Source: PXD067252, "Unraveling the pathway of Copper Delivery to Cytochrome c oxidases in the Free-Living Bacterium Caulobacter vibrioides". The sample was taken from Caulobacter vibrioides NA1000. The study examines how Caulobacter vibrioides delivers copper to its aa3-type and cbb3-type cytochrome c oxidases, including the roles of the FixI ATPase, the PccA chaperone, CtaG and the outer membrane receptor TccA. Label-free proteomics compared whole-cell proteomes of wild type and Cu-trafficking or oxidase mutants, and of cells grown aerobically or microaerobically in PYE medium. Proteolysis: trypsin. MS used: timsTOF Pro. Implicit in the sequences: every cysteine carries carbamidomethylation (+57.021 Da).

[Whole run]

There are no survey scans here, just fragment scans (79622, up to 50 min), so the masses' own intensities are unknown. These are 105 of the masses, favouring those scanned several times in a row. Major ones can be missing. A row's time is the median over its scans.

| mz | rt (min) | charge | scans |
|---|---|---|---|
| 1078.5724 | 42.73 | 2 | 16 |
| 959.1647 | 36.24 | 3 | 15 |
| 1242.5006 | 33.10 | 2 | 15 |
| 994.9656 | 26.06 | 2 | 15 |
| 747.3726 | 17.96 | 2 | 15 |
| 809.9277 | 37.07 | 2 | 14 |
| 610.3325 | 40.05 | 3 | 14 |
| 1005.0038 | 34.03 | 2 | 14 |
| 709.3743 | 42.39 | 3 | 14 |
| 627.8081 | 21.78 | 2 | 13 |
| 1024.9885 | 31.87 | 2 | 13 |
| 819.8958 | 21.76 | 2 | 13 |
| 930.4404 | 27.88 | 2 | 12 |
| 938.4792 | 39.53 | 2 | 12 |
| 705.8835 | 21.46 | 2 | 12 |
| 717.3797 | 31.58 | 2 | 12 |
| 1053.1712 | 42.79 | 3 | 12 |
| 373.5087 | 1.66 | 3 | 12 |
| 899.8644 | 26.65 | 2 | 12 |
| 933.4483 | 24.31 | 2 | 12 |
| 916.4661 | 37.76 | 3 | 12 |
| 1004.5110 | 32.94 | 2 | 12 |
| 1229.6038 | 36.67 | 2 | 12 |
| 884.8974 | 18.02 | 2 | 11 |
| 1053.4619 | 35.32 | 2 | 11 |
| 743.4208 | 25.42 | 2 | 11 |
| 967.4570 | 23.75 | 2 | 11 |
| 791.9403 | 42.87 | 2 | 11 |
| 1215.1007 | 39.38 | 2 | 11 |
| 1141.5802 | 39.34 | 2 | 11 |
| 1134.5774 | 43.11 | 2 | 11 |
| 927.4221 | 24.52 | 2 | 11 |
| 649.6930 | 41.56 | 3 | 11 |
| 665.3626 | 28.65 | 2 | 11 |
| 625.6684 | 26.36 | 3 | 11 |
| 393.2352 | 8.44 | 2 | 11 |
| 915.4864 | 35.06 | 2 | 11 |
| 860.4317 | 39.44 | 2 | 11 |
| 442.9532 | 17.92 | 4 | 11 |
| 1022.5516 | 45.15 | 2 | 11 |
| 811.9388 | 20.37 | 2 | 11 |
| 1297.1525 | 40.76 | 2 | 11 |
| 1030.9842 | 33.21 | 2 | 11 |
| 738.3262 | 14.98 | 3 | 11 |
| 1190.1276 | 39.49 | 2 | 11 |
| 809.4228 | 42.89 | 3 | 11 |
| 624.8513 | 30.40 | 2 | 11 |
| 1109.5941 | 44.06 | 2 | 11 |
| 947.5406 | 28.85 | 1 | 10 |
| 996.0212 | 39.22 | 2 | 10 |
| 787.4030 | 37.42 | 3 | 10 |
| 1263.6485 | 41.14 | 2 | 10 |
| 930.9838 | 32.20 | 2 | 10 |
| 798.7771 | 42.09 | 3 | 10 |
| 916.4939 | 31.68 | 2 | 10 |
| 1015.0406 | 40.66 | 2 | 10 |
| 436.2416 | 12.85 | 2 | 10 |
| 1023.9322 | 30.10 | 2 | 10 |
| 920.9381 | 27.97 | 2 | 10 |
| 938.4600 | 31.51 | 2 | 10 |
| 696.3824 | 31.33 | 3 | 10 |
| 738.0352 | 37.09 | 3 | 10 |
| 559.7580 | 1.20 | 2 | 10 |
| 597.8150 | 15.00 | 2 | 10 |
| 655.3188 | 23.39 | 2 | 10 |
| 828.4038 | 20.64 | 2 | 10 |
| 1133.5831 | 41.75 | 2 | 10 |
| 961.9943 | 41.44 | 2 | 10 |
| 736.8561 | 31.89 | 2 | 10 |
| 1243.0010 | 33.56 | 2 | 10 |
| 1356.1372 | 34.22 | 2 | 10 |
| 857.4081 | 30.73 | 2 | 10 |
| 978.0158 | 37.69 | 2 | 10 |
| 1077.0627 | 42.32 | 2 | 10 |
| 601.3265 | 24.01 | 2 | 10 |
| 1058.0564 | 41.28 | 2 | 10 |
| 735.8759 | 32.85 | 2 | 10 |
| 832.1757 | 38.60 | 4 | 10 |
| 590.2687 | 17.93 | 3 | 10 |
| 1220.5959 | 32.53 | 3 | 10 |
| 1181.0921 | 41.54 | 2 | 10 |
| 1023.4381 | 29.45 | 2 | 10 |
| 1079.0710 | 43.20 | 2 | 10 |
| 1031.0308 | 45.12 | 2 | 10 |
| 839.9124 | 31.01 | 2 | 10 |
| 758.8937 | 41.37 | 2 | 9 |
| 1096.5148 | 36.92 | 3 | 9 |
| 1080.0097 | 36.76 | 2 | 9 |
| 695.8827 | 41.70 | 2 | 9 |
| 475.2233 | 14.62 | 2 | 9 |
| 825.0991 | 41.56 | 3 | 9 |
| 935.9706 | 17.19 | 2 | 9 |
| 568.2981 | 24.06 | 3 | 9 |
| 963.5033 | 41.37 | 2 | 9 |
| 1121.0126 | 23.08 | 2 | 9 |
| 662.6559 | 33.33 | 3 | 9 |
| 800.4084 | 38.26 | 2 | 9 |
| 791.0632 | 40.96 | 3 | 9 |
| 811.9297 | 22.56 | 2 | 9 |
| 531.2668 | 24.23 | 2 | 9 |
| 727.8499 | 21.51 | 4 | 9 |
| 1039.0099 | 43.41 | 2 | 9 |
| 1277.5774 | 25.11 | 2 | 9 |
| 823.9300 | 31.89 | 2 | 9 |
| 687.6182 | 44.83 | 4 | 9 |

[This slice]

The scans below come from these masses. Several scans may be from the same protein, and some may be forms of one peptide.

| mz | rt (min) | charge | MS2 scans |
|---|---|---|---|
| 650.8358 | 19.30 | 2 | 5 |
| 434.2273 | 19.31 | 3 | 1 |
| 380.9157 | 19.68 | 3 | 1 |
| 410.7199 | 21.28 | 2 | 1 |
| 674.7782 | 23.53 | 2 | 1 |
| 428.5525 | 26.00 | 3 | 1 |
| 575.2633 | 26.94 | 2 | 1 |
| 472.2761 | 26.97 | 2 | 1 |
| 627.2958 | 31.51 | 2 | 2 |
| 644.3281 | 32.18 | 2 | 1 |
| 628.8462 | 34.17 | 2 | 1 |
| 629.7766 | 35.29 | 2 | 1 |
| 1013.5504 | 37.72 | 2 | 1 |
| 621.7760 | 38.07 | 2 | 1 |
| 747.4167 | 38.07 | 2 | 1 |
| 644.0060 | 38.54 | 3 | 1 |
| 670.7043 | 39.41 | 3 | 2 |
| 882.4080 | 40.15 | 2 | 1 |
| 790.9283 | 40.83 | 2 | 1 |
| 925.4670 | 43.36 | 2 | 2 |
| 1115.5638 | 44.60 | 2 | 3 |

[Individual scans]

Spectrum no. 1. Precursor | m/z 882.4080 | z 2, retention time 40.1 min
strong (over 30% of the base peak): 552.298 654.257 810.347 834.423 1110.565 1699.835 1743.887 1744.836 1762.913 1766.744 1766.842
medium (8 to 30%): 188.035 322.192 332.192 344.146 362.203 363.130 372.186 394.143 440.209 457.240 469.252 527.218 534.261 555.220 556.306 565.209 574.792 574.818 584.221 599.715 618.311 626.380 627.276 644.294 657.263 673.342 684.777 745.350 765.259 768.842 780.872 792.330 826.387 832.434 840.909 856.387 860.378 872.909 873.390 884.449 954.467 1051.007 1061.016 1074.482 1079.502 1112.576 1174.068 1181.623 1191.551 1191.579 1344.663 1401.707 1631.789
Proposed peptides:
#1 GM(ox)ASGYAGVENELFFR, probability 90%
Source protein: NAD(P) transhydrogenase subunit beta (CCNA_03412, A0A0H3CEU9)
Labelled peaks: y2 322.192, b4 363.130, y3 469.252, b6-H2O 565.209, b7 654.257, b9-H2O 792.330, b9 810.347, p-H2O 2+ 873.390, y7 954.467, y9 1110.565, y11 1344.663, y12 1401.707

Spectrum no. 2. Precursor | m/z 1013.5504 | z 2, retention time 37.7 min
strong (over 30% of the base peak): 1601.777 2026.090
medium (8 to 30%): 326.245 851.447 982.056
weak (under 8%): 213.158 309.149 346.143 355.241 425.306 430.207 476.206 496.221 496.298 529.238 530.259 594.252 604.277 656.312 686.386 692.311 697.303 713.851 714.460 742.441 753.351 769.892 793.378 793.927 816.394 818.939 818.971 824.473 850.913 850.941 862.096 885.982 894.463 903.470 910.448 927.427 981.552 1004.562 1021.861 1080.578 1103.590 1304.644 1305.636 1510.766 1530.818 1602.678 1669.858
Proposed peptides:
#1 VIIVPGYGM(ox)AVSQAQHALR, probability 90%
Source protein: NAD(P) transhydrogenase subunit beta (CCNA_03412, A0A0H3CEU9)
Labelled peaks: b2 213.158, b3 326.245, b4 425.306, y4 496.298, b7 742.441, y16 2+ 850.941, y16 2+ isotope 851.447, p-H2O 2+ 1004.562, y10 1080.578, b15 1530.818, y15 1601.777, p 2026.090

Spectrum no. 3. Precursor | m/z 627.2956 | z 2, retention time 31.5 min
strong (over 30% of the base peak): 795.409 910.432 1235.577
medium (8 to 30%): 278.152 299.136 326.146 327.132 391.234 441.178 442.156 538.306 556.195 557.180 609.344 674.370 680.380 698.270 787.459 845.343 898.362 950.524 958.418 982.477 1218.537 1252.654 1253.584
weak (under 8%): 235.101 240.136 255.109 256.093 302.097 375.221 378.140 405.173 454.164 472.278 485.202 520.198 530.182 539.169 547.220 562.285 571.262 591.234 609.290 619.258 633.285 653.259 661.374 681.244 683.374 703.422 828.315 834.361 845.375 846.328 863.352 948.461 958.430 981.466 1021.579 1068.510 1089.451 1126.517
Proposed peptides:
#1 QGSADDAAFIMK, probability 99%
Source protein: NAD(P) transhydrogenase subunit beta (CCNA_03412, A0A0H3CEU9)
Labelled peaks: b3-H2O 255.109, b3-NH3 256.093, y2 278.152, ADD internal 302.097, b4-H2O 326.146, b4-NH3 327.132, y3 391.234, DAAF internal 405.173, b5-H2O 441.178, b5-NH3 442.156, y4 538.306, b6-H2O 556.195, b6-NH3 557.180, y5 609.344, y6 680.380, b8-H2O 698.270, y7 795.409, b9-H2O 845.343, b9-NH3 846.328, b9 863.352, y8 910.432, b10-H2O 958.430, y9 981.466, y10 1068.510, b11-H2O 1089.451, p 1253.584

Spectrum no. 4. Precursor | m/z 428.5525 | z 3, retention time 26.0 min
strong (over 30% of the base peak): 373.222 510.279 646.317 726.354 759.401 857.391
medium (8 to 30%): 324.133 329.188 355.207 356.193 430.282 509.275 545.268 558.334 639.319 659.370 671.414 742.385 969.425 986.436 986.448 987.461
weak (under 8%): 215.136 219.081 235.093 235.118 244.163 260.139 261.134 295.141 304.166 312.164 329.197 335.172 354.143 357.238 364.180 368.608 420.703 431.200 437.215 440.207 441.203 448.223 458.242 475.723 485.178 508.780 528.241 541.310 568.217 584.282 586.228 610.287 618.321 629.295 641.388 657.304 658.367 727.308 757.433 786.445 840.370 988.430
Proposed peptides:
#1 LALEMSEHPTR, probability 99%
Source protein: Magnesium and cobalt efflux protein corC-like protein (CCNA_00369, A0A0H3C5Q3)
Labelled peaks: SEH internal 354.143, y3-H2O 355.207, y3-NH3 356.193, y3 373.222, MSEH internal 485.178, y4 510.279, y5 639.319, y6 726.354, y7-NH3 840.370, y7 857.391, y8 986.436

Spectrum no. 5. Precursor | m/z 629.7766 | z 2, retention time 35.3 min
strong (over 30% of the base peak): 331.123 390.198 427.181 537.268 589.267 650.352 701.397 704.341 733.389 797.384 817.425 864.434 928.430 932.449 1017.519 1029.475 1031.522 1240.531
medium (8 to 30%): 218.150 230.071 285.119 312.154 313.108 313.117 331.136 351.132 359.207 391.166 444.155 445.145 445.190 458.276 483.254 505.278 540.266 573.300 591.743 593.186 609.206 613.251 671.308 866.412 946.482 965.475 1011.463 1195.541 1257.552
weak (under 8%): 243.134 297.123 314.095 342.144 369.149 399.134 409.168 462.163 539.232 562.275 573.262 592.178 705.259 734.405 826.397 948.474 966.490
Proposed peptides:
#1 DNTMM(ox)LFGDAK, probability 99%
Source protein: NAD(P) transhydrogenase subunit beta (CCNA_03412, A0A0H3CEU9)
Labelled peaks: y2 218.150, b3-H2O 313.117, b3-NH3 314.095, b3 331.123, y4 390.198, b4-H2O 444.155, b4-NH3 445.145, b4 462.163, y5 537.268, MM(ox)LF internal 539.232, b5-NH3 592.178, b5 609.206, y6 650.352, b6-NH3 705.259, y7-CH4SO 733.389, y7 797.384, y8-CH4SO 864.434, y8 928.430, y9-CH4SO 965.475, y9-H2O 1011.463, y9 1029.475

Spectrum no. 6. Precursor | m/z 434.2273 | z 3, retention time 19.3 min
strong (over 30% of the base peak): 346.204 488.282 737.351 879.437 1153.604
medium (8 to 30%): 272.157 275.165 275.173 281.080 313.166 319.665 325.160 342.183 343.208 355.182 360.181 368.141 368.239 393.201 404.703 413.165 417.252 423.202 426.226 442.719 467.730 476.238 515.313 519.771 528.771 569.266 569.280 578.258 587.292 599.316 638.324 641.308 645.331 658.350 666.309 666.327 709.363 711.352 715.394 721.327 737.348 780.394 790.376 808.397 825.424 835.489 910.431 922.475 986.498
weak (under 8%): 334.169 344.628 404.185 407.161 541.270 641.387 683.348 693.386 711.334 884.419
Proposed peptides:
#1 FPARDPEAAAAGK, probability 99%
Source protein: Bifunctional protein FolD (folD, B8H4A3)
Labelled peaks: y3 275.173, b6-NH3 2+ 334.169, y4 346.204, DPEA internal 413.165, y5 417.252, b8 2+ 442.719, y6 488.282, y11-H2O 2+ 519.771, y11 2+ 528.771, b12-NH3 2+ 569.266, b5-H2O 569.280, b5 587.292, y7-H2O 599.316, b6-H2O 666.327, b8 884.419, y12 1153.604

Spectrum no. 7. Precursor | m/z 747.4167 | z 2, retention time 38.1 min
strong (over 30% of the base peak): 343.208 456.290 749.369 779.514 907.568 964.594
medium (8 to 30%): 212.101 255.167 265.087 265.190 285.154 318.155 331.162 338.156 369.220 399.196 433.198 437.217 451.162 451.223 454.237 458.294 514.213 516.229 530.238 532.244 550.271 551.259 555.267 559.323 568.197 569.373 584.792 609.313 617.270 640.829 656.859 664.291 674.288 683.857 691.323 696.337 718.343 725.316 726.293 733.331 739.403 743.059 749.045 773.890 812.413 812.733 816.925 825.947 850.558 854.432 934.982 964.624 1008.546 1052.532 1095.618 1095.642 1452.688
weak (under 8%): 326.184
Proposed peptides:
#1 LNGNMGGAPILLPAR, probability 99%
Source protein: NAD(P) transhydrogenase subunit beta (CCNA_03412, A0A0H3CEU9)
Labelled peaks: b3 285.154, y3-NH3 326.184, y3 343.208, b4 399.196, y4 456.290, b5 530.238, y5 569.373, y7 779.514, y8 850.558, y9 907.568, y10 964.594, y11 1095.642

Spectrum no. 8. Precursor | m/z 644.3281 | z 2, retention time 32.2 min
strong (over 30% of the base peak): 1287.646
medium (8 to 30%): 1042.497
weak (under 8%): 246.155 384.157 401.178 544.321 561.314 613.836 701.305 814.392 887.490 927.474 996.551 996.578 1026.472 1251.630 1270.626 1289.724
Proposed peptides:
#1 REDGGWLIDAR, probability 99%
Source protein: Magnesium and cobalt efflux protein corC-like protein (CCNA_00369, A0A0H3C5Q3)
Labelled peaks: y2 246.155, b3-NH3 384.157, b3 401.178, b6 701.305, b7 814.392, y8 887.490, b8 927.474, b9 1042.497, p 1287.646

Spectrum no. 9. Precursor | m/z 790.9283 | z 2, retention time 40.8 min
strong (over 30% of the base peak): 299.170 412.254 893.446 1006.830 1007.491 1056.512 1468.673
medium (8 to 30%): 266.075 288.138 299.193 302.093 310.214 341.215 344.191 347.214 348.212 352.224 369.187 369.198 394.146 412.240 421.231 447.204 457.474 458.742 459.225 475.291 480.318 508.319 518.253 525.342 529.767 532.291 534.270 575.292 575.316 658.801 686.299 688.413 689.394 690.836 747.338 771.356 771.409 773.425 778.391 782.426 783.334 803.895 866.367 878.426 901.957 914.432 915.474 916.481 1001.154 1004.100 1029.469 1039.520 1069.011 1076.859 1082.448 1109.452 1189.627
Proposed peptides:
#1 IANLIYTPYWAQK, probability 90%
Source protein: TldD/PmbA family protein (CCNA_02915, A0A0H3CB00)
Labelled peaks: b3 299.170, NLI internal 341.215, b4 412.254, PYW internal 447.204, b5-NH3 508.319, b5 525.342, y4 532.291, b6 688.413, p-NH3 2+ 782.426, y7 893.446, y8 1056.512

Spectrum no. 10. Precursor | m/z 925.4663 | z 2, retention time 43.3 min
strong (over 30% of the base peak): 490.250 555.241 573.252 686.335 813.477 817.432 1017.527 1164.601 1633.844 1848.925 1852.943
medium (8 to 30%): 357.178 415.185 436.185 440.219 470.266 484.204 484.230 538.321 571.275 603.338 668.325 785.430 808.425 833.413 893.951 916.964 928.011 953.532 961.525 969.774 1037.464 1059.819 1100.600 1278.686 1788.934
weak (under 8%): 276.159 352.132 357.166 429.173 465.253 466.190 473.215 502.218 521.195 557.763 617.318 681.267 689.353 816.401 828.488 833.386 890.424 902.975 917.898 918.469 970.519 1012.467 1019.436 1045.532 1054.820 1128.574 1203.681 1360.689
Proposed peptides:
#1 TDPTSAIFGM(ox)PILDVEK, probability 99%
Source protein: NAD(P) transhydrogenase subunit beta (CCNA_03412, A0A0H3CEU9)
Labelled peaks: y2 276.159, FGM(ox) internal 352.132, PTSA internal 357.178, b4 415.185, PTSAI internal 470.266, y4-NH3 473.215, b5-H2O 484.204, y4 490.250, b5 502.218, PILDV internal 538.321, b6-H2O 555.241, b6 573.252, y5 603.338, b7-H2O 668.325, b7 686.335, y15-CH4SO 2+ 785.430, y15-H2O 2+ 808.425, y7 813.477, y15 2+ 817.432, b8 833.413, b9 890.424, p-NH3 2+ 916.964, y9-CH4SO 953.532, y9 1017.527, b10-H2O 1019.436, b10 1037.464, y10-CH4SO 1100.600, y10 1164.601, b13 1360.689, y15 1633.844

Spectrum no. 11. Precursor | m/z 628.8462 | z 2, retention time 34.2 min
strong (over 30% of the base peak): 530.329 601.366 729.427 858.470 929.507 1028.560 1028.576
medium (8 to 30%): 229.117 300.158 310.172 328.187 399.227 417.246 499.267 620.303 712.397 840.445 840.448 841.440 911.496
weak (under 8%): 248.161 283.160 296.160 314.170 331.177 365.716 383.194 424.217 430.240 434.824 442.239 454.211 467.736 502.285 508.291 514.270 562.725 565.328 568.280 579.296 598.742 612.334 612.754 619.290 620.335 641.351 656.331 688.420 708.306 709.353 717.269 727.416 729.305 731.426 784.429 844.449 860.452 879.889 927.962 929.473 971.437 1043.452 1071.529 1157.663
Proposed peptides:
#1 EVVAEQALEIR, probability 99%
Source protein: Transposase (CCNA_00661, A0A0H3C6B3)
Labelled peaks: b2 229.117, ALE-H2O internal 296.160, VAE internal 300.158, b3-H2O 310.172, ALE internal 314.170, b3 328.187, b4 399.227, y3 417.246, y4 530.329, y5 601.366, p-NH3 2+ 620.335, b6 656.331, b7-H2O 709.353, y6-NH3 712.397, y6 729.427, b8 840.445, y7-H2O 840.448, y7-NH3 841.440, y7 858.470, y8-H2O 911.496, y8 929.507, y9 1028.576

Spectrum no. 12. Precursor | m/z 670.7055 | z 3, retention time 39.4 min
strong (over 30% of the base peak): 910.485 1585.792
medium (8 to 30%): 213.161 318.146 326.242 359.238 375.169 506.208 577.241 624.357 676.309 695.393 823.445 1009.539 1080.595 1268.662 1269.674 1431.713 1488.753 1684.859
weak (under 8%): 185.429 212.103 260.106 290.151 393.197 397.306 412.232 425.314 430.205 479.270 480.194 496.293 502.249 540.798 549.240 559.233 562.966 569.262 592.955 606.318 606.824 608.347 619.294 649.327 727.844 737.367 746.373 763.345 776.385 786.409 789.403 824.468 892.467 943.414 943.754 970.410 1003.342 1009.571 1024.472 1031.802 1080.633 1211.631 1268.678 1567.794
Relative to scan 2, this peptide measures about 15.99 Da lighter. The peaks in common include scan 2's b2, b3, b4, y4 and y10. Shifted by that mass: that scan's y15 to 1585.792.
Proposed peptides:
#1 VIIVPGYGMAVSQAQHALR, probability 99%
Source protein: NAD(P) transhydrogenase subunit beta (CCNA_03412, A0A0H3CEU9)
Labelled peaks: b2 213.161, GMA internal 260.106, PGY internal 318.146, b3 326.242, y3 359.238, PGYG internal 375.169, y7 2+ 412.232, b4 425.314, y4-NH3 479.270, y4 496.293, PGYGM internal 506.208, y10 2+ 540.798, PGYGMA internal 577.241, y11 2+ 606.318, y5 624.357, y6 695.393, y7 823.445, y8-H2O 892.467, y8 910.485, y9 1009.539, y10 1080.595, y11 1211.631, y12 1268.662, y12 isotope 1269.674, y13 1431.713, y14 1488.753, y15-H2O 1567.794, y15 1585.792, y16 1684.859

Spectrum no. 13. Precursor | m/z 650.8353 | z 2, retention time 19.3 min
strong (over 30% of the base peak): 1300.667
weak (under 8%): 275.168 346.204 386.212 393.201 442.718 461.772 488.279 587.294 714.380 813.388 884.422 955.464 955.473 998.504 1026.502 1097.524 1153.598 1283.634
The same neutral mass as scan 6, at another charge and at about the same time. Recurring here: that scan's b5, b8, b8 2+, y3, y4, y6 and y12.
Proposed peptides:
#1 FPARDPEAAAAGK, probability 99%
Source protein: Bifunctional protein FolD (folD, B8H4A3)
Labelled peaks: y3 275.168, y4 346.204, b8 2+ 442.718, y6 488.279, b5 587.294, y8 714.380, b7 813.388, b8 884.422, b9 955.464, a10 998.504, b10 1026.502, b11 1097.524, y12 1153.598, p 1300.667

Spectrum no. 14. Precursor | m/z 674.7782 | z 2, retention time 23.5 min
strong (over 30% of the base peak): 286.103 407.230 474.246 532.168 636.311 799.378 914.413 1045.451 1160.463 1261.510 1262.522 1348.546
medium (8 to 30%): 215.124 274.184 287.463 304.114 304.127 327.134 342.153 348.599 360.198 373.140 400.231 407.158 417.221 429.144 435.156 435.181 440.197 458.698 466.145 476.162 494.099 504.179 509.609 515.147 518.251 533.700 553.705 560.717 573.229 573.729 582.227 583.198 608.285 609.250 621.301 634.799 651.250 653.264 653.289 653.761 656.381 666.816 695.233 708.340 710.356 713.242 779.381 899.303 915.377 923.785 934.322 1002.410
Proposed peptides:
#1 STDMDYTCTVR, probability 99%
Source protein: TldD/PmbA family protein (CCNA_02915, A0A0H3CB00)
Labelled peaks: y2 274.184, b3-H2O 286.103, b3 304.114, a4 407.158, b4 435.156, b5-H2O 532.168, y5 636.311, b6-H2O 695.233, b6 713.242, y6 799.378, y7 914.413, y8 1045.451, y9 1160.463, y10 1261.510, y10 isotope 1262.522, p 1348.546

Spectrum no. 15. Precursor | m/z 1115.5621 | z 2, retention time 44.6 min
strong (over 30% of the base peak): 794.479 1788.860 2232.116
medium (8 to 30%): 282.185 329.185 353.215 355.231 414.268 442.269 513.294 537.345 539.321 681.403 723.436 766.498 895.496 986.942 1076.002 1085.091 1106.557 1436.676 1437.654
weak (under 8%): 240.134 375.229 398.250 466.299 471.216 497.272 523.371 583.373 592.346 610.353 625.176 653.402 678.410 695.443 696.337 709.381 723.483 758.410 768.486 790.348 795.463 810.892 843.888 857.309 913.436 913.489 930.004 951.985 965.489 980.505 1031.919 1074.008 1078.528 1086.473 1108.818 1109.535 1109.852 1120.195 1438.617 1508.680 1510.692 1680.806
Proposed peptides:
#1 LASGLPALAPCTPTGCMMLIR, probability 90%
Source protein: Bifunctional protein FolD (folD, B8H4A3)
Labelled peaks: b4 329.185, b5 442.269, b6 539.321, b7-H2O 592.346, b7 610.353, a8 695.443, b8 723.436, b9 794.479, y14 2+ 810.892, y9 1078.528, p-H2O 2+ 1106.557, y12 1436.676, b17-H2O 1680.806, y16 1788.860

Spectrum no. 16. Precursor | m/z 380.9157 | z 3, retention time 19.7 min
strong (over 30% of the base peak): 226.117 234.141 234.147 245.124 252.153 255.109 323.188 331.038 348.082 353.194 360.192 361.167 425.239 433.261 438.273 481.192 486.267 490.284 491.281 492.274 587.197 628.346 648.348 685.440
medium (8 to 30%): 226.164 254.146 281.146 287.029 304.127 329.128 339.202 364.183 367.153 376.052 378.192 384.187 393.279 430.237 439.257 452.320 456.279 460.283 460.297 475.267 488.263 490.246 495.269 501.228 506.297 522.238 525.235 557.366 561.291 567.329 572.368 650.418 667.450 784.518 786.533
Proposed peptides:
#1 IDKVILKPSK, probability 90%
Source protein: Magnesium and cobalt efflux protein corC-like protein (CCNA_00369, A0A0H3C5Q3)
Labelled peaks: y2 234.147, b3-H2O 339.202, b4-H2O 438.273, b4-NH3 439.257, b4 456.279, y5 572.368, y6-H2O 667.450, y7 784.518

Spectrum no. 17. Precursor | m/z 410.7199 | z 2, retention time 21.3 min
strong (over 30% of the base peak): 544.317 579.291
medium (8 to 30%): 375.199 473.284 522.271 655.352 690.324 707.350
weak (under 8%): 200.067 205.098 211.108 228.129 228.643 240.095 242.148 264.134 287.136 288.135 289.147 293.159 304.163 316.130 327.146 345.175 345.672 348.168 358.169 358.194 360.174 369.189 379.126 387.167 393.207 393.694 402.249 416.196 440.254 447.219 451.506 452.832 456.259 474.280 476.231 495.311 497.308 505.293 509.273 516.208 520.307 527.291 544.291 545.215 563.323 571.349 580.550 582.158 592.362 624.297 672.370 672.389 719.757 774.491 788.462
Proposed peptides:
#1 LQGFAER, probability 99%
Source protein: Magnesium and cobalt efflux protein corC-like protein (CCNA_00369, A0A0H3C5Q3)
Labelled peaks: GF internal 205.098, b2 242.148, y2-NH3 287.136, y2 304.163, y6-H2O 2+ 345.175, y3-NH3 358.169, y3 375.199, y4 522.271, y5 579.291, y6-NH3 690.324, y6 707.350

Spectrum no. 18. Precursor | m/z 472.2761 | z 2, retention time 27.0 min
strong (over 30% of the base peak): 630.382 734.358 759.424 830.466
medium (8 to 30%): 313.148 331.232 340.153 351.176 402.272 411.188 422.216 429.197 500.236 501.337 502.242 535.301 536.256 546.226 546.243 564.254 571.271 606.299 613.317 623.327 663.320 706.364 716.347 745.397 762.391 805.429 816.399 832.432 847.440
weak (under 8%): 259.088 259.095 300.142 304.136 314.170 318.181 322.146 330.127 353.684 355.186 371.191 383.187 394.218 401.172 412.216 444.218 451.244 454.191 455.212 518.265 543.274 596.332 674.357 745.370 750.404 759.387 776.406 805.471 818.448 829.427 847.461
Proposed peptides:
#1 IAEEVAALK, probability 99%
Source protein: Bifunctional protein FolD (folD, B8H4A3)
Labelled peaks: b3 314.170, AEE internal 330.127, y3 331.232, EVAA internal 371.191, y4 402.272, AEEV internal 429.197, y5 501.337, b6 613.317, y6 630.382, y7 759.424, y8 830.466

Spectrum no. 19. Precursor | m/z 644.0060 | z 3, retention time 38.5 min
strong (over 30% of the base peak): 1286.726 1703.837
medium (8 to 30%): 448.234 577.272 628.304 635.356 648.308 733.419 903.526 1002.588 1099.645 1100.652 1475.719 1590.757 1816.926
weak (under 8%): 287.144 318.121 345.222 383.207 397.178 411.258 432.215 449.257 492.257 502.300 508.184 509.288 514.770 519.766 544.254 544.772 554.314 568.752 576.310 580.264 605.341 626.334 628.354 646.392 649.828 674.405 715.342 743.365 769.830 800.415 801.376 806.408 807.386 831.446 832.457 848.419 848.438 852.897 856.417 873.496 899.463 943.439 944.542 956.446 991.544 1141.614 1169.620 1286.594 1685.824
Proposed peptides:
#1 IILDGLRGEDSIAELCR, probability 99%
Source protein: Transposase (CCNA_00661, A0A0H3C6B3)
Labelled peaks: y2-NH3 318.121, y3 448.234, b11-H2O 2+ 576.310, y4 577.272, y5 648.308, y7 848.438, b11 1169.620, y13 1475.719, y14 1590.757, y15-H2O 1685.824, y15 1703.837, y16 1816.926
Apparently also in the isolation window: WPVGLSTTVAVR, 2+, precursor 643.37. Ions: b3 383.207, y6 646.392, y7 733.419, y9 903.526, y11 1099.645

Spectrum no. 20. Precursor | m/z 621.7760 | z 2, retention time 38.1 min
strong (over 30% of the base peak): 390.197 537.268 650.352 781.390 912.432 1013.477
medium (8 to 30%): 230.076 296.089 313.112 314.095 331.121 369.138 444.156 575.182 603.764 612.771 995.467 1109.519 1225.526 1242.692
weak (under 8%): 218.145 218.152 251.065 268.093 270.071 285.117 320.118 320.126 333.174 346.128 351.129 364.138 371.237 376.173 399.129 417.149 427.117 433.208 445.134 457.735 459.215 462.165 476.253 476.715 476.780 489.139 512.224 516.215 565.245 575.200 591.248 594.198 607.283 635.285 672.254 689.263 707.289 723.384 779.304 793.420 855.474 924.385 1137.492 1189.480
Compared with scan 5, this peptide measures about 16.00 Da lighter. Recurring here: scan 5's b3, b4, y2, y4, y5 and y6. Moved by the same mass: scan 5's y7 to 781.390, y8 to 912.432, y9 to 1013.477.
Proposed peptides:
#1 DNTMMLFGDAK, probability 99%
Source protein: NAD(P) transhydrogenase subunit beta (CCNA_03412, A0A0H3CEU9)
Labelled peaks: y2 218.152, b2 230.076, b3-H2O 313.112, b3-NH3 314.095, FGD internal 320.126, b3 331.121, y3 333.174, TMM-H2O internal 346.128, TMM internal 364.138, MML internal 376.173, y4 390.197, LFGD internal 433.208, b4-H2O 444.156, b4-NH3 445.134, b4 462.165, y5 537.268, b5-H2O 575.200, p-H2O 2+ 612.771, y6 650.352, b6-NH3 689.263, y7 781.390, y8 912.432, y9-H2O 995.467, y9 1013.477, y10-H2O 1109.519

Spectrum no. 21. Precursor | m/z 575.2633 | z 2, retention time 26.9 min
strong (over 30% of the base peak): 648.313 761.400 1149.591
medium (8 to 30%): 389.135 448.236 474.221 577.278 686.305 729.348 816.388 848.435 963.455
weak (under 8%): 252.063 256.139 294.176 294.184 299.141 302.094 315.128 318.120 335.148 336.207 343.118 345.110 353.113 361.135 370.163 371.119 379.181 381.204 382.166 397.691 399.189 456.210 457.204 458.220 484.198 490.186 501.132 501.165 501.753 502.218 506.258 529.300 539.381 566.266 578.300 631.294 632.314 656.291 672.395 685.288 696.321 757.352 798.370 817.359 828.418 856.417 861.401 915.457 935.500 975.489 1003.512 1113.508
Relative to scan 19, this peptide measures about 780.48 Da lighter. Recurring here: that scan's y3, y4, y5 and y7. Shifted by that mass: that scan's b11 to 389.135 (b4 here).
Proposed peptides:
#1 GEDSIAELCR, probability 99%
Source protein: Transposase (CCNA_00661, A0A0H3C6B3)
Labelled peaks: b3 302.094, y2-NH3 318.120, y2 335.148, a4 361.135, b4-H2O 371.119, y6 2+ 381.204, b4 389.135, y3 448.236, a5 474.221, b5-H2O 484.198, b5 502.218, p-H2O 2+ 566.266, y4 577.278, y5-NH3 631.294, y5 648.313, y6 761.400, y7 848.435, y8 963.455

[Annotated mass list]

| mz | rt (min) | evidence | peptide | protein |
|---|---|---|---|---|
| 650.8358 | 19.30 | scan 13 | FPARDPEAAAAGK | folD |
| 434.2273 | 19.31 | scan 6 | FPARDPEAAAAGK | folD |
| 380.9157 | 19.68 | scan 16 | IDKVILKPSK | Magnesium and cobalt efflux protein corC-like protein (A0A0H3C5Q3) |
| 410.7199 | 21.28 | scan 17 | LQGFAER | Magnesium and cobalt efflux protein corC-like protein (A0A0H3C5Q3) |
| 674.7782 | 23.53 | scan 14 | STDMDYTCTVR | TldD/PmbA family protein (A0A0H3CB00) |
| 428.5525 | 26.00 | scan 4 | LALEMSEHPTR | Magnesium and cobalt efflux protein corC-like protein (A0A0H3C5Q3) |
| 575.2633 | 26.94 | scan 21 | GEDSIAELCR | Transposase (A0A0H3C6B3) |
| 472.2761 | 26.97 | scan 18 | IAEEVAALK | folD |
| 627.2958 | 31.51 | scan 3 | QGSADDAAFIMK | NAD(P) transhydrogenase subunit beta (A0A0H3CEU9) |
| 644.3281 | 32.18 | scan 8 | REDGGWLIDAR | Magnesium and cobalt efflux protein corC-like protein (A0A0H3C5Q3) |
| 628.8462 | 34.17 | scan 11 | EVVAEQALEIR | Transposase (A0A0H3C6B3) |
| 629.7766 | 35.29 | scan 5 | DNTMM(ox)LFGDAK | NAD(P) transhydrogenase subunit beta (A0A0H3CEU9) |
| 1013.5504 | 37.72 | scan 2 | VIIVPGYGM(ox)AVSQAQHALR | NAD(P) transhydrogenase subunit beta (A0A0H3CEU9) |
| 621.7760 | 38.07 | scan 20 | DNTMMLFGDAK | NAD(P) transhydrogenase subunit beta (A0A0H3CEU9) |
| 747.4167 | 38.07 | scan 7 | LNGNMGGAPILLPAR | NAD(P) transhydrogenase subunit beta (A0A0H3CEU9) |
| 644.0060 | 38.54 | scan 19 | IILDGLRGEDSIAELCR | Transposase (A0A0H3C6B3) |
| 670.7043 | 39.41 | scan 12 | VIIVPGYGMAVSQAQHALR | NAD(P) transhydrogenase subunit beta (A0A0H3CEU9) |
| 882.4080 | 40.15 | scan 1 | GM(ox)ASGYAGVENELFFR | NAD(P) transhydrogenase subunit beta (A0A0H3CEU9) |
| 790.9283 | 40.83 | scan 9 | IANLIYTPYWAQK | TldD/PmbA family protein (A0A0H3CB00) |
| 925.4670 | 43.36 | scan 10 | TDPTSAIFGM(ox)PILDVEK | NAD(P) transhydrogenase subunit beta (A0A0H3CEU9) |
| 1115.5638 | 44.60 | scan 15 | LASGLPALAPCTPTGCMMLIR | folD |

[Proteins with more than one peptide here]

- Scans 1, 2, 3, 5, 7, 10, 12 and 20: 6 peptides of NAD(P) transhydrogenase subunit beta (CCNA_03412, A0A0H3CEU9). These scans cover residues 156-170, 303-314, 319-337, 410-426 and 436-462 of its 472 residues.
- Scans 4, 8, 16 and 17: 4 peptides of Magnesium and cobalt efflux protein corC-like protein (CCNA_00369, A0A0H3C5Q3). These scans cover residues 34-40, 47-57, 352-362 and 420-429 of its 437 residues.
- Scans 6, 13, 15 and 18: 3 peptides of Bifunctional protein FolD (folD, B8H4A3). These scans cover residues 20-28, 132-152 and 236-248 of its 297 residues.
- Scans 9 and 14: 2 peptides of TldD/PmbA family protein (CCNA_02915, A0A0H3CB00). These scans cover residues 168-178 and 309-321 of its 441 residues.
- Scans 11, 19 and 21: 3 peptides of Transposase (CCNA_00661, A0A0H3C6B3). These scans cover residues 55-71 and 120-130 of its 144 residues.